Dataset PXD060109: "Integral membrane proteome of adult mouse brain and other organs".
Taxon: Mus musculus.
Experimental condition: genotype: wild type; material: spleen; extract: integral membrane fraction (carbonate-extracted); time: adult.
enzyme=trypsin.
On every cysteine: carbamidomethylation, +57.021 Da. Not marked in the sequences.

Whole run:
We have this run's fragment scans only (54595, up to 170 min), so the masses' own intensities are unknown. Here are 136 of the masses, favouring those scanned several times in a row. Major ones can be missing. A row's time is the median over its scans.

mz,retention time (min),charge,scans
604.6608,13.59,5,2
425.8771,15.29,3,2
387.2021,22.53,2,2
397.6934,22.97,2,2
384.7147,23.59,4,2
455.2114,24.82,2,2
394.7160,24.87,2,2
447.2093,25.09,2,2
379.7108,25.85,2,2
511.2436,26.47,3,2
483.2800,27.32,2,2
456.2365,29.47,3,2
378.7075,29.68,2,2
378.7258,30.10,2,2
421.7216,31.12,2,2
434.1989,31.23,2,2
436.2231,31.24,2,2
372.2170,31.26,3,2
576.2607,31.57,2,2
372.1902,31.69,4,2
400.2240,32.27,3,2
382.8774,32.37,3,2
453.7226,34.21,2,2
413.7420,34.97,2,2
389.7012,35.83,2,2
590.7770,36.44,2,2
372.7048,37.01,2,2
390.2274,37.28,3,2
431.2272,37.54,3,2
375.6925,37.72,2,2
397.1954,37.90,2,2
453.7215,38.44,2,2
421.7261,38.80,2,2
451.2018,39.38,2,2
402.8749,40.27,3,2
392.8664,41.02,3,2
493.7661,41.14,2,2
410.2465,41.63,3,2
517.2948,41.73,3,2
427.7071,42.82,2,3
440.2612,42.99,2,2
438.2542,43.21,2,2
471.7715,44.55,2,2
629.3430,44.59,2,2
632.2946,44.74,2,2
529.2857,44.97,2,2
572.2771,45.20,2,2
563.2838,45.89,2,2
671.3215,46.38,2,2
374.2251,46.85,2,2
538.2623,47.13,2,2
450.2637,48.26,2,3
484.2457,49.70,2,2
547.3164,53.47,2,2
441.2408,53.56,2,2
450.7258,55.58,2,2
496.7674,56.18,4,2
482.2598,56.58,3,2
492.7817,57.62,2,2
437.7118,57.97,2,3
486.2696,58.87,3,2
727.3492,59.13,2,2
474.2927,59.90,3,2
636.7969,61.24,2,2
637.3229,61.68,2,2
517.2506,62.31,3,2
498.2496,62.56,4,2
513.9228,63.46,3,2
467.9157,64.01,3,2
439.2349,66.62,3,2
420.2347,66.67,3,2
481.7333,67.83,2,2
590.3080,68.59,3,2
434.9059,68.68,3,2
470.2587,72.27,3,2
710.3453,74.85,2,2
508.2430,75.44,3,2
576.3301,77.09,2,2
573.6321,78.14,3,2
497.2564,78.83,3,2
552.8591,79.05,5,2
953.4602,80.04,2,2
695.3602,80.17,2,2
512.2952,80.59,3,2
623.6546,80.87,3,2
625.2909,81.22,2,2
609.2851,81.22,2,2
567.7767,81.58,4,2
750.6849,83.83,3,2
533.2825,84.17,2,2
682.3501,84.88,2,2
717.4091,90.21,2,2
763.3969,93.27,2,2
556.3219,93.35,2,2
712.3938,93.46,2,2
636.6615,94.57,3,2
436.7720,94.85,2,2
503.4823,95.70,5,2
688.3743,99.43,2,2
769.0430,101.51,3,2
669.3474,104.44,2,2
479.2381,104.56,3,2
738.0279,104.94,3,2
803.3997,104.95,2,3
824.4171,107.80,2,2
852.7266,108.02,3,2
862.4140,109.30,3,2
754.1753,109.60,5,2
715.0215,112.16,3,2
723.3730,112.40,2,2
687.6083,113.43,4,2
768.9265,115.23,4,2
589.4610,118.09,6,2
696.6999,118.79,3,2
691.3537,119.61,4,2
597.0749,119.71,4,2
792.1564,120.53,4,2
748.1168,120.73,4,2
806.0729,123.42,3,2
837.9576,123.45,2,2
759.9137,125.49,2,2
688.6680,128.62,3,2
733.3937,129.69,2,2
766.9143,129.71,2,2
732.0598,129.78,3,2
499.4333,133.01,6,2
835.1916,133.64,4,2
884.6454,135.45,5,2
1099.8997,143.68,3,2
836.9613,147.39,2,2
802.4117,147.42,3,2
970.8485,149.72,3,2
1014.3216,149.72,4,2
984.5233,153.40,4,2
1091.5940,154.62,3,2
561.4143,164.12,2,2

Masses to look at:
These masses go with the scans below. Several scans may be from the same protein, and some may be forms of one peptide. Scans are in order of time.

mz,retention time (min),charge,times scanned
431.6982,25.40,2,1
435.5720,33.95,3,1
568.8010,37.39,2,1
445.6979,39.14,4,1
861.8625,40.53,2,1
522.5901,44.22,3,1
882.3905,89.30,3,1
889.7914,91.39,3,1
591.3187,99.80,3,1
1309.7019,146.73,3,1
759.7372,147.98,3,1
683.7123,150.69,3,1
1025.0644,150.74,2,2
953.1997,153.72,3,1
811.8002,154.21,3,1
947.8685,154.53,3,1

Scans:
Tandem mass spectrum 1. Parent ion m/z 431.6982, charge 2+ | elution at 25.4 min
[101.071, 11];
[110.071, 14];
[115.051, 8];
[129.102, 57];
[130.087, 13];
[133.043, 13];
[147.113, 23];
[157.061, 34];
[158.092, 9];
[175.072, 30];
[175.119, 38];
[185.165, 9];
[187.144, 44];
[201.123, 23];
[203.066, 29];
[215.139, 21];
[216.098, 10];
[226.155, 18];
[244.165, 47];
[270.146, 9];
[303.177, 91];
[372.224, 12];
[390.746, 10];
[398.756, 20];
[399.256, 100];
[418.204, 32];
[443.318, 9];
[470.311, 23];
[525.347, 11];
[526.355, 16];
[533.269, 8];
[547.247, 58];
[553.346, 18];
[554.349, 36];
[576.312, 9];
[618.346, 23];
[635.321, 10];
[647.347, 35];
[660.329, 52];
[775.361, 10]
Rank 1: SDLEDQR (very high)
Fragment assignments:
| m/z | ion |
|---|---|
| 175.12 | y1 |
| 303.18 | y2 |
| 418.20 | y3 |
| 547.25 | y4 |
| 660.33 | y5 |
| 775.36 | y6 |
| 203.07 | b2 |
| 158.09 | y1-NH3 |
| 175.07 | a2 |
| 101.07 | imm. Q |

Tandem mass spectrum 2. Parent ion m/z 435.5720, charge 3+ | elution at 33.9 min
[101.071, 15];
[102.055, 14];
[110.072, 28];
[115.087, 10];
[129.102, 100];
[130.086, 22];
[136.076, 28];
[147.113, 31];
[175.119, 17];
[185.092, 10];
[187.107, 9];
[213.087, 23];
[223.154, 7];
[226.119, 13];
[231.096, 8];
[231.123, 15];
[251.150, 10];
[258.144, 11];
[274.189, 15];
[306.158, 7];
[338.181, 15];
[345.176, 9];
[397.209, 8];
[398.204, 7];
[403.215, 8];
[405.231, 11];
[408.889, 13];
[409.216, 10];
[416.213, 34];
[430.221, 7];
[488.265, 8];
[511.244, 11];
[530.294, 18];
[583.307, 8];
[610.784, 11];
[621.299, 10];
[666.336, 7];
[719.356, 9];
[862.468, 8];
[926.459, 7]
Rank 1: LKHPVM[Oxidation]SVSYK (high)
Fragment assignments:
| m/z | ion |
|---|---|
| 147.11 | y1 |
| 397.21 | y3 |
| 583.31 | y5 |
| 926.46 | y8 |
| 129.10 | y1-H2O |
| 130.09 | y1-NH3 |
| 862.47 | y8-CH4SO |
| 110.07 | imm. H |
| 136.08 | imm. Y |

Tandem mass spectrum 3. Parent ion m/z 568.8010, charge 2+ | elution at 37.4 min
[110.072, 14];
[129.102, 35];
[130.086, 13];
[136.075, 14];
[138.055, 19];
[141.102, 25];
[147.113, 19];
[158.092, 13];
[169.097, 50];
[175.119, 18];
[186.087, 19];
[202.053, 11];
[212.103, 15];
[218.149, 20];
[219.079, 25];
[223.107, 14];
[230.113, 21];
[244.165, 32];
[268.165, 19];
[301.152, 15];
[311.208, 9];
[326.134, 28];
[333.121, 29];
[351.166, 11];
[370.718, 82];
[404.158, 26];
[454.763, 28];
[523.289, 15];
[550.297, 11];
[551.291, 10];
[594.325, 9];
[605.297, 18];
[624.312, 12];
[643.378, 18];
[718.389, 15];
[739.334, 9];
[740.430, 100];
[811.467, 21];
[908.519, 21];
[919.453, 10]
Rank 1: [Formyl]-EAPAPPKAEAK (high)
Fragment assignments:
| m/z | ion |
|---|---|
| 147.11 | y1 |
| 218.15 | y2 |
| 643.38 | y6 |
| 740.43 | y7 |
| 370.72 | y7++ |
| 811.47 | y8 |
| 908.52 | y9 |
| 454.76 | y9++ |
| 326.13 | b3 |
| 919.45 | b9 |
| 129.10 | y1-H2O |
| 130.09 | y1-NH3 |
| 141.10 | internal AP-CO |
| 169.10 | internal AP |
| 523.29 | internal PPKAE |
| 594.33 | internal PPKAEA |

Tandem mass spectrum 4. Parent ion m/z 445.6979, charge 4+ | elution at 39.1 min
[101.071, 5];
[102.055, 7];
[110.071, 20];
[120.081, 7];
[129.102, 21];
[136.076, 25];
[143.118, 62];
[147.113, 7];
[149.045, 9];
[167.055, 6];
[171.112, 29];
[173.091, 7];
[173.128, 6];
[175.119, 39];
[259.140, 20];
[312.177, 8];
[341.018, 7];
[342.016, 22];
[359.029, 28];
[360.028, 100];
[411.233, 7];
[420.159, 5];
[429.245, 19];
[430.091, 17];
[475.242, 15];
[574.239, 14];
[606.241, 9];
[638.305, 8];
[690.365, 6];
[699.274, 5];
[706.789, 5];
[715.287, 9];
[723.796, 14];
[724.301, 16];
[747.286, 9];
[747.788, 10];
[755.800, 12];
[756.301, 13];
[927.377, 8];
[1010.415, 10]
Rank 1: VAVNGQHM[Oxidation]CEYYHR (very high)
Fragment assignments:
| m/z | ion |
|---|---|
| 175.12 | y1 |
| 312.18 | y2 |
| 475.24 | y3 |
| 638.31 | y4 |
| 927.38 | y6 |
| 606.24 | y8++ |
| 755.80 | y11++ |
| 171.11 | b2 |
| 1010.42 | y7-CH4SO |
| 574.24 | y8-CH4SO++ |
| 747.29 | y11-NH3++ |
| 143.12 | a2 |
| 101.07 | imm. Q |
| 102.06 | imm. E |
| 110.07 | imm. H |
| 136.08 | imm. Y |
| 747.79 | y11-NH3++ M+1 |
| 756.30 | y11++ M+1 |

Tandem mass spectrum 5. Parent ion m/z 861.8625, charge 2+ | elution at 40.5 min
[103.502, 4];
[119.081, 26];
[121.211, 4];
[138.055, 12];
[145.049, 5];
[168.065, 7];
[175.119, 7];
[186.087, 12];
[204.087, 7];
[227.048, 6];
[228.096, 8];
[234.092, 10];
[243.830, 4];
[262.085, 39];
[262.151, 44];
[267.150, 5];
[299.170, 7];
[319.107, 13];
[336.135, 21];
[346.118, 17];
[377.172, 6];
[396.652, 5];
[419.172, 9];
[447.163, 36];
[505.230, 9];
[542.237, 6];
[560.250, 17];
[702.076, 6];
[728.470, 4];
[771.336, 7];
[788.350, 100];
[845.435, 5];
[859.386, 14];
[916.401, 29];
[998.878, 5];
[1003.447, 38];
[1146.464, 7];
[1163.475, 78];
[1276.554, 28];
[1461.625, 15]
Rank 1: TCGQICSGAPGEQDSR (very high)
Fragment assignments:
| m/z | ion |
|---|---|
| 175.12 | y1 |
| 262.15 | y2 |
| 377.17 | y3 |
| 505.23 | y4 |
| 788.35 | y7 |
| 859.39 | y8 |
| 916.40 | y9 |
| 1003.45 | y10 |
| 1163.48 | y11 |
| 1276.55 | y12 |
| 1461.63 | y14 |
| 262.09 | b2 |
| 319.11 | b3 |
| 447.16 | b4 |
| 560.25 | b5 |
| 771.34 | y7-NH3 |
| 1146.46 | y11-NH3 |
| 542.24 | b5-H2O |
| 234.09 | a2 |
| 419.17 | a4 |
| 186.09 | internal GQ |
| 299.17 | internal GQI |
| 346.12 | internal CGQ |

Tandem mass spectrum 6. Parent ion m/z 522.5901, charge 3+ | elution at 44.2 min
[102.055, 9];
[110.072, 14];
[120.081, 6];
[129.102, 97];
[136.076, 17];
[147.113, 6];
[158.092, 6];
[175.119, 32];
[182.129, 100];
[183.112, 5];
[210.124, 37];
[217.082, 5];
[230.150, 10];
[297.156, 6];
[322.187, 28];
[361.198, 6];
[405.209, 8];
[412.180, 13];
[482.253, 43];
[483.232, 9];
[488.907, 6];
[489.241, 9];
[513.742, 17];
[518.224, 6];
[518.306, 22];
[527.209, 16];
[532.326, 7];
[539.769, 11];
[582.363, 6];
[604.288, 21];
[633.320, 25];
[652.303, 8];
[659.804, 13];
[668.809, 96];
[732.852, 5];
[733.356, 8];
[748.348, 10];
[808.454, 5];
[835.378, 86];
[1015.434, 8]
Rank 1: TKEEDGREAVEFR (very high)
Fragment assignments:
| m/z | ion |
|---|---|
| 175.12 | y1 |
| 322.19 | y2 |
| 482.25 | y8++ |
| 539.77 | y9++ |
| 604.29 | y10++ |
| 668.81 | y11++ |
| 732.85 | y12++ |
| 488.91 | y12+++ |
| 230.15 | b2 |
| 158.09 | y1-NH3 |
| 733.36 | y6-NH3 |
| 659.80 | y11-H2O++ |
| 102.06 | imm. E |
| 120.08 | imm. F |
| 489.24 | y12+++ M+1 |

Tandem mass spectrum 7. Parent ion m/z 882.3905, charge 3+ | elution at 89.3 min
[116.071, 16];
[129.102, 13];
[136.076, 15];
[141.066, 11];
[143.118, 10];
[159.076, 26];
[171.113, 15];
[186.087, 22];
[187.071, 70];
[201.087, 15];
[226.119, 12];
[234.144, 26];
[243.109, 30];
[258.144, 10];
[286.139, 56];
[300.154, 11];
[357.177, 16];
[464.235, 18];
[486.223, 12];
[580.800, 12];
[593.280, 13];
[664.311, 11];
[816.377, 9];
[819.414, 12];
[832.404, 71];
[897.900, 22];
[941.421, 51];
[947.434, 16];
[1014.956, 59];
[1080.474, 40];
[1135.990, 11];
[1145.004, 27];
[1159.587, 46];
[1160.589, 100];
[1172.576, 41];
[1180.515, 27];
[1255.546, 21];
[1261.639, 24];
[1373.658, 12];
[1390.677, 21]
Rank 1: GEVAEMFSYEESNPKDPAAETESK (very high)
Fragment assignments:
| m/z | ion |
|---|---|
| 234.14 | y2 |
| 464.24 | y4 |
| 593.28 | y5 |
| 664.31 | y6 |
| 832.40 | y8 |
| 947.43 | y9 |
| 1172.58 | y11 |
| 1373.66 | y13 |
| 816.38 | y15++ |
| 897.90 | y16++ |
| 941.42 | y17++ |
| 1014.96 | y18++ |
| 1080.47 | y19++ |
| 1145.00 | y20++ |
| 1180.52 | y21++ |
| 187.07 | b2 |
| 286.14 | b3 |
| 357.18 | b4 |
| 486.22 | b5 |
| 129.10 | y1-H2O |
| 1135.99 | y20-H2O++ |
| 159.08 | a2 |
| 258.14 | a3 |
| 143.12 | internal VA-CO |
| 171.11 | internal VA |
| 201.09 | internal AE |
| 300.15 | internal EVA |
| 136.08 | imm. Y |

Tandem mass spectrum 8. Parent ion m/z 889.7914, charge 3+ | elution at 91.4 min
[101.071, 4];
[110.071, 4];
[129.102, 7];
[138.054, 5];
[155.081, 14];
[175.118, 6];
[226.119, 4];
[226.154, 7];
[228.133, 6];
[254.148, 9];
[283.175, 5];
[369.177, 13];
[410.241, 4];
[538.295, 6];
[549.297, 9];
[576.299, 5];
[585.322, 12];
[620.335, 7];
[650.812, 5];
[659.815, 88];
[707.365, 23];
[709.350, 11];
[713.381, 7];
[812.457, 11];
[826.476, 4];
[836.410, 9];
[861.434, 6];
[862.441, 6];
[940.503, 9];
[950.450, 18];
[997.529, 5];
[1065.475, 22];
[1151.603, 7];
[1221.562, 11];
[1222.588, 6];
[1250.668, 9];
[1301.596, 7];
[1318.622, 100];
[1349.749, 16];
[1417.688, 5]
Rank 1: DKELVQVQGPGVVPGVDNESASSSIR (very high)
Fragment assignments:
| m/z | ion |
|---|---|
| 175.12 | y1 |
| 549.30 | y5 |
| 620.34 | y6 |
| 707.37 | y7 |
| 836.41 | y8 |
| 950.45 | y9 |
| 1065.48 | y10 |
| 1221.56 | y12 |
| 1318.62 | y13 |
| 659.82 | y13++ |
| 1417.69 | y14 |
| 709.35 | y14++ |
| 585.32 | b5 |
| 713.38 | b6 |
| 812.46 | b7 |
| 940.50 | b8 |
| 997.53 | b9 |
| 1151.60 | b11 |
| 576.30 | b11++ |
| 1250.67 | b12 |
| 1349.75 | b13 |
| 1301.60 | y13-NH3 |
| 650.81 | y13-H2O++ |
| 226.12 | b2-H2O |
| 155.08 | internal GP |
| 228.13 | internal VQ |
| 254.15 | internal PGV |
| 369.18 | internal PGVD |
| 101.07 | imm. Q |

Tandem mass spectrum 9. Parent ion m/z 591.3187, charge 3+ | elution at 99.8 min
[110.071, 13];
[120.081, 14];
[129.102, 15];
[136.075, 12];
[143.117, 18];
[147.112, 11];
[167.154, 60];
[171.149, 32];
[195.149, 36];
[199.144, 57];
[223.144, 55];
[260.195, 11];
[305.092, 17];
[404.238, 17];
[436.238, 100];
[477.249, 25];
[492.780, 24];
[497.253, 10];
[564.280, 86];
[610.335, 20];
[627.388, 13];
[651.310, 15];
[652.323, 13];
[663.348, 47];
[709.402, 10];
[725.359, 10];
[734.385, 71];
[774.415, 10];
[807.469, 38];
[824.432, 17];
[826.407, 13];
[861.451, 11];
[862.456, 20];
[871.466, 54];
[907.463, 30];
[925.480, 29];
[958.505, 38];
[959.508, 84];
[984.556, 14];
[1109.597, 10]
Rank 1: VPYHLVDTIAVSGCLK (very high)
Fragment assignments:
| m/z | ion |
|---|---|
| 147.11 | y1 |
| 260.20 | y2 |
| 477.25 | y4 |
| 564.28 | y5 |
| 663.35 | y6 |
| 734.39 | y7 |
| 497.25 | b4 |
| 610.34 | b5 |
| 709.40 | b6 |
| 824.43 | b7 |
| 925.48 | b8 |
| 1109.60 | b10 |
| 129.10 | y1-H2O |
| 907.46 | b8-H2O |
| 305.09 | internal SGC |
| 725.36 | internal PYHLVD |
| 110.07 | imm. H |
| 136.08 | imm. Y |

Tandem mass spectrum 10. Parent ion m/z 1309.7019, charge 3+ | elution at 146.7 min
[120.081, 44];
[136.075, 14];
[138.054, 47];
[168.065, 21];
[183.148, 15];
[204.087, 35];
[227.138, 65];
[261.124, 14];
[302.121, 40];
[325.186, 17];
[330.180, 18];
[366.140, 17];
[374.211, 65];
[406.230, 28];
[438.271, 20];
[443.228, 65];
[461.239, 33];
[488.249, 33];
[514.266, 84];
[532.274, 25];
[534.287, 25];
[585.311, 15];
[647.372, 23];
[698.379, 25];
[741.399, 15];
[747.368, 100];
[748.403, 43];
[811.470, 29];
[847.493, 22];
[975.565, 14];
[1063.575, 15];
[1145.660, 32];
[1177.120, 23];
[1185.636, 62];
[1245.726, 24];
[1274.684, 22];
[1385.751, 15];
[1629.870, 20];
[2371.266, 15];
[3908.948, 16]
Rank 1: [Acetyl]-ALFSAQSPYINPIIPFTGPIQGGLQEGLQVTLQGTTK (high)
Fragment assignments:
| m/z | ion |
|---|---|
| 406.23 | y4 |
| 534.29 | y5 |
| 647.37 | y6 |
| 847.49 | y8 |
| 1145.66 | y11 |
| 1274.68 | y12 |
| 1629.87 | y16 |
| 1063.58 | y21++ |
| 1185.64 | y23++ |
| 227.14 | b2 |
| 374.21 | b3 |
| 461.24 | b4 |
| 532.27 | b5 |
| 747.37 | b7 |
| 1177.12 | y23-NH3++ |
| 443.23 | b4-H2O |
| 514.27 | b5-H2O |
| 261.12 | internal PY |
| 325.19 | internal INP |
| 438.27 | internal INPI |
| 488.25 | internal PYIN |
| 120.08 | imm. F |
| 136.08 | imm. Y |

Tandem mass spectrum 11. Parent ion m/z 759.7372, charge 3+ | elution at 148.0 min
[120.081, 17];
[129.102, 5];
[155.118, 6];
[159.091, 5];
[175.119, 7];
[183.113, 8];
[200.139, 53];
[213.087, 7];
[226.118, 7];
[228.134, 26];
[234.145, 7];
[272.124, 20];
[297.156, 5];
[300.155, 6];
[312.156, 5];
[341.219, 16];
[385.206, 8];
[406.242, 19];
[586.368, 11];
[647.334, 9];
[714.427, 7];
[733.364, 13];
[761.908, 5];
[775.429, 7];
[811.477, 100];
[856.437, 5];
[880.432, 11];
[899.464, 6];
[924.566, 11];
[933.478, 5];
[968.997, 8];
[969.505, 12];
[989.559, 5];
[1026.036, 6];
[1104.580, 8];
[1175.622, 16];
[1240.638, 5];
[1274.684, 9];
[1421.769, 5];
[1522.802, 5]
Rank 1: NLLADVETFVADTLKGENLSK (very high)
Fragment assignments:
| m/z | ion |
|---|---|
| 234.15 | y2 |
| 647.33 | y6 |
| 775.43 | y7 |
| 989.56 | y9 |
| 1104.58 | y10 |
| 1175.62 | y11 |
| 1274.68 | y12 |
| 1421.77 | y13 |
| 1522.80 | y14 |
| 761.91 | y14++ |
| 933.48 | y17++ |
| 969.00 | y18++ |
| 228.13 | b2 |
| 341.22 | b3 |
| 856.44 | b8 |
| 129.10 | y1-H2O |
| 200.14 | a2 |
| 300.16 | internal LAD |
| 120.08 | imm. F |
| 969.51 | y18++ M+1 |
Likely interfering peptide: DGVLLCQLLNNLLPQAINLR [z=3] - y1 175.12, b3 272.12, b4 385.21, y5 586.37, y6 714.43, y7 811.48, b8 899.46, y8 924.57, b11 1240.64

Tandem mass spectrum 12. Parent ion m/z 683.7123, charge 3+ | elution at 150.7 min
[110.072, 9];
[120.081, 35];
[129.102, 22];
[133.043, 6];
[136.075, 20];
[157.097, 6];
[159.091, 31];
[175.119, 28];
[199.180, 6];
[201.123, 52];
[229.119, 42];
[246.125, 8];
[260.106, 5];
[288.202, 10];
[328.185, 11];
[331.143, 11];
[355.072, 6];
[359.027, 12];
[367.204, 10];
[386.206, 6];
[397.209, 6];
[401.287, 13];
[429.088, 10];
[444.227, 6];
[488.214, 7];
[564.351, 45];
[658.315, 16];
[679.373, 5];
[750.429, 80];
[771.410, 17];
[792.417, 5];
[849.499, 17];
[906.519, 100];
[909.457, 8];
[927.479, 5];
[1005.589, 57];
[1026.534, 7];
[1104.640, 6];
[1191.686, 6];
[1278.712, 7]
Rank 1: DLVCLGLSSVVGVWYLLR (very high)
Fragment assignments:
| m/z | ion |
|---|---|
| 175.12 | y1 |
| 288.20 | y2 |
| 401.29 | y3 |
| 564.35 | y4 |
| 750.43 | y5 |
| 849.50 | y6 |
| 906.52 | y7 |
| 1005.59 | y8 |
| 1104.64 | y9 |
| 1191.69 | y10 |
| 1278.71 | y11 |
| 229.12 | b2 |
| 328.19 | b3 |
| 488.21 | b4 |
| 658.32 | b6 |
| 771.41 | b7 |
| 367.20 | y5-NH3++ |
| 1026.53 | b10-H2O |
| 201.12 | a2 |
| 129.10 | internal VG-CO |
| 157.10 | internal VG |
| 260.11 | internal VC |
| 331.14 | internal CLG |
| 444.23 | internal CLGL |
| 133.04 | imm. C(cam) |
| 136.08 | imm. Y |
| 159.09 | imm. W |

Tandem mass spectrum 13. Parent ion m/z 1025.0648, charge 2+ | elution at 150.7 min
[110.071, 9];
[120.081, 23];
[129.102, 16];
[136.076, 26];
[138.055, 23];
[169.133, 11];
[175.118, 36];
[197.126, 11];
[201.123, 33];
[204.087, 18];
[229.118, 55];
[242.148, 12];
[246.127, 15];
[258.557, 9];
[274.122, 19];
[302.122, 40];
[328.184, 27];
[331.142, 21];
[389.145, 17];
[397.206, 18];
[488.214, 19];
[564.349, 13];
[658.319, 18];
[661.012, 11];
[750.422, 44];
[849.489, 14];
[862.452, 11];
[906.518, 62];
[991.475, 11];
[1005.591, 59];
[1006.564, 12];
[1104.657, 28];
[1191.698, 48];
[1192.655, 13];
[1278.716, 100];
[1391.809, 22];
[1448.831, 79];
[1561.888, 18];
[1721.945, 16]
Same neutral mass as scan 12, at another charge and at about the same time. The peaks in common include scan 12's y4, y5, y6, y7, y8, y9, y10 and y11.
Rank 1: DLVCLGLSSVVGVWYLLR (very high)
Fragment assignments:
| m/z | ion |
|---|---|
| 175.12 | y1 |
| 564.35 | y4 |
| 750.42 | y5 |
| 849.49 | y6 |
| 906.52 | y7 |
| 1005.59 | y8 |
| 1104.66 | y9 |
| 1191.70 | y10 |
| 1278.72 | y11 |
| 1391.81 | y12 |
| 1448.83 | y13 |
| 1561.89 | y14 |
| 1721.95 | y15 |
| 229.12 | b2 |
| 328.18 | b3 |
| 488.21 | b4 |
| 658.32 | b6 |
| 201.12 | a2 |
| 246.13 | internal CL-CO |
| 274.12 | internal CL |
| 331.14 | internal CLG |
| 136.08 | imm. Y |

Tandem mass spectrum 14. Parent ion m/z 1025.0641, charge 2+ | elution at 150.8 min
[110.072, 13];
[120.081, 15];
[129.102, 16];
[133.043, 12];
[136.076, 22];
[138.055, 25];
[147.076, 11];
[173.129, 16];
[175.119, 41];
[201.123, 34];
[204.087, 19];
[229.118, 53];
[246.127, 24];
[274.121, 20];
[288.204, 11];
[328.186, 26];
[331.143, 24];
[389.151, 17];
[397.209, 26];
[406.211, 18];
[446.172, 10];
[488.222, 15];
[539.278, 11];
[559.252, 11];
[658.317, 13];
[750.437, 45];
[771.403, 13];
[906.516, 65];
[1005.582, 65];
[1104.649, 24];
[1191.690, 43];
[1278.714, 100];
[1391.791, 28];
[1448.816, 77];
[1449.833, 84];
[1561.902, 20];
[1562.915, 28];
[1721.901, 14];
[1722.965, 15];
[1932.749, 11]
Same precursor as scan 13 and at about the same time. Recurring here: scan 13's y7, y8, y9, y10, y11, y12, y13 and y14.
Rank 1: DLVCLGLSSVVGVWYLLR (very high)
Fragment assignments:
| m/z | ion |
|---|---|
| 175.12 | y1 |
| 288.20 | y2 |
| 750.44 | y5 |
| 906.52 | y7 |
| 1005.58 | y8 |
| 1104.65 | y9 |
| 1191.69 | y10 |
| 1278.71 | y11 |
| 1391.79 | y12 |
| 1448.82 | y13 |
| 1561.90 | y14 |
| 229.12 | b2 |
| 328.19 | b3 |
| 488.22 | b4 |
| 658.32 | b6 |
| 771.40 | b7 |
| 201.12 | a2 |
| 246.13 | internal CL-CO |
| 274.12 | internal CL |
| 331.14 | internal CLG |
| 133.04 | imm. C(cam) |
| 136.08 | imm. Y |
| 1562.92 | y14 M+1 |

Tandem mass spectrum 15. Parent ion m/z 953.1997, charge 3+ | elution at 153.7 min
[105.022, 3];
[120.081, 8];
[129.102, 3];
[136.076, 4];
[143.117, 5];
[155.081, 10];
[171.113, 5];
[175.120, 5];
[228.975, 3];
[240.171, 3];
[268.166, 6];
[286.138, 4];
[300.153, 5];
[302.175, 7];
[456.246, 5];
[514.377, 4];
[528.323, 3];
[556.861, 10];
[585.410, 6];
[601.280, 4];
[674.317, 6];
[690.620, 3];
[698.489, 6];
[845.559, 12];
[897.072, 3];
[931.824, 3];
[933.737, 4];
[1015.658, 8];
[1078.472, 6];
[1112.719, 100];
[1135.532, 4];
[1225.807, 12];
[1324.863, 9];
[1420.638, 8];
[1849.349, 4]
Rank 1: GLEADNFAM[Oxidation]LGLGDIVIPGIFIALLLR (very high)
Fragment assignments:
| m/z | ion |
|---|---|
| 175.12 | y1 |
| 514.38 | y4 |
| 585.41 | y5 |
| 698.49 | y6 |
| 845.56 | y7 |
| 1015.66 | y9 |
| 1112.72 | y10 |
| 556.86 | y10++ |
| 1225.81 | y11 |
| 1324.86 | y12 |
| 171.11 | b2 |
| 300.15 | b3 |
| 1078.47 | b10 |
| 1420.64 | b14 |
| 143.12 | a2 |
| 155.08 | internal PG |
| 268.17 | internal IPG |
| 286.14 | internal LGD |
| 120.08 | imm. F |

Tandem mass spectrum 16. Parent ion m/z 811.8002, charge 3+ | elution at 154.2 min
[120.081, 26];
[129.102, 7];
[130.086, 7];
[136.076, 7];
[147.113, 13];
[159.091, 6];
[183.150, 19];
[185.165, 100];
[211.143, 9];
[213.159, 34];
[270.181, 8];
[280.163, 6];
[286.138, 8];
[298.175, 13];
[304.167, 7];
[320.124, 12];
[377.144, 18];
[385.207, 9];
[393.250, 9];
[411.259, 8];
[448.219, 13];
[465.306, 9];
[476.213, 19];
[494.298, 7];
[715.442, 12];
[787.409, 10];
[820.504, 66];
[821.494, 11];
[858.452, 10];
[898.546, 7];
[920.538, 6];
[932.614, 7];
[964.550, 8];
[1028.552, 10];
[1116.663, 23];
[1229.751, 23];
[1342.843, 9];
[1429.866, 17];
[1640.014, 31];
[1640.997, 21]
Rank 1: no reliable match

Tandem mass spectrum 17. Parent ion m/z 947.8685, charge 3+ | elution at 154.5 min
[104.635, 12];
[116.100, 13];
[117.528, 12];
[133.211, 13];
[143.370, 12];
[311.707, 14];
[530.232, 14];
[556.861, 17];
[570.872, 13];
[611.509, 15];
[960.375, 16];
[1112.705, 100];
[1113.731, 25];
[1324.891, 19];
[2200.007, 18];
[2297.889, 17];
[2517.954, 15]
Relative to scan 15, this peptide measures about 15.99 Da lighter. Recurring here: scan 15's y10, y10++ and y12.
Rank 1: GLEADNFAMLGLGDIVIPGIFIALLLR (low)
Fragment assignments:
| m/z | ion |
|---|---|
| 1112.71 | y10 |
| 556.86 | y10++ |
| 1324.89 | y12 |

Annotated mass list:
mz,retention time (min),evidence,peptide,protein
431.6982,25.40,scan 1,SDLEDQR,Rab27a
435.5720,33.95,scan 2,LKHPVM[Oxidation]SVSYK,Pacc1
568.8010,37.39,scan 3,[Formyl]-EAPAPPKAEAK,Rpl23a
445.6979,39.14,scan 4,VAVNGQHM[Oxidation]CEYYHR,Lgals9
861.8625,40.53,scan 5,TCGQICSGAPGEQDSR,Emilin1
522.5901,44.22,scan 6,TKEEDGREAVEFR,Pacc1
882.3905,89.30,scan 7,GEVAEMFSYEESNPKDPAAETESK,Hm13
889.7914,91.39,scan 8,DKELVQVQGPGVVPGVDNESASSSIR,Pacc1
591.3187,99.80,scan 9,VPYHLVDTIAVSGCLK,Lgals9
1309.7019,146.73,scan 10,[Acetyl]-ALFSAQSPYINPIIPFTGPIQGGLQEGLQVTLQGTTK,Lgals9
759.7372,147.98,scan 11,NLLADVETFVADTLKGENLSK,Skap2
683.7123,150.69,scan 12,DLVCLGLSSVVGVWYLLR,Hm13
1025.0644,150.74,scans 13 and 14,DLVCLGLSSVVGVWYLLR,Hm13
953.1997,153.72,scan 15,GLEADNFAM[Oxidation]LGLGDIVIPGIFIALLLR,Hm13
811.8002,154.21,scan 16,unknown,-
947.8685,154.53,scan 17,GLEADNFAMLGLGDIVIPGIFIALLLR (uncertain),"Hm13, if the peptide is right"

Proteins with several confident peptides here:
- Scans 2, 6 and 8: 3 peptides of Proton-activated chloride channel (Pacc1, Q9D771). These scans cover residues 31-56, 96-106 and 247-259 of its 350 residues.
- Scans 4, 9 and 10: 3 peptides of Galectin-9 (Lgals9, O08573). These scans cover residues 2-38, 125-140 and 317-330 of its 353 residues.
- Scans 7, 12, 13, 14 and 15: 3 peptides of Signal peptide peptidase (Hm13, Q9D8V0). These scans cover residues 162-179, 252-278 and 338-361 of its 378 residues. Scan 17 may belong here too.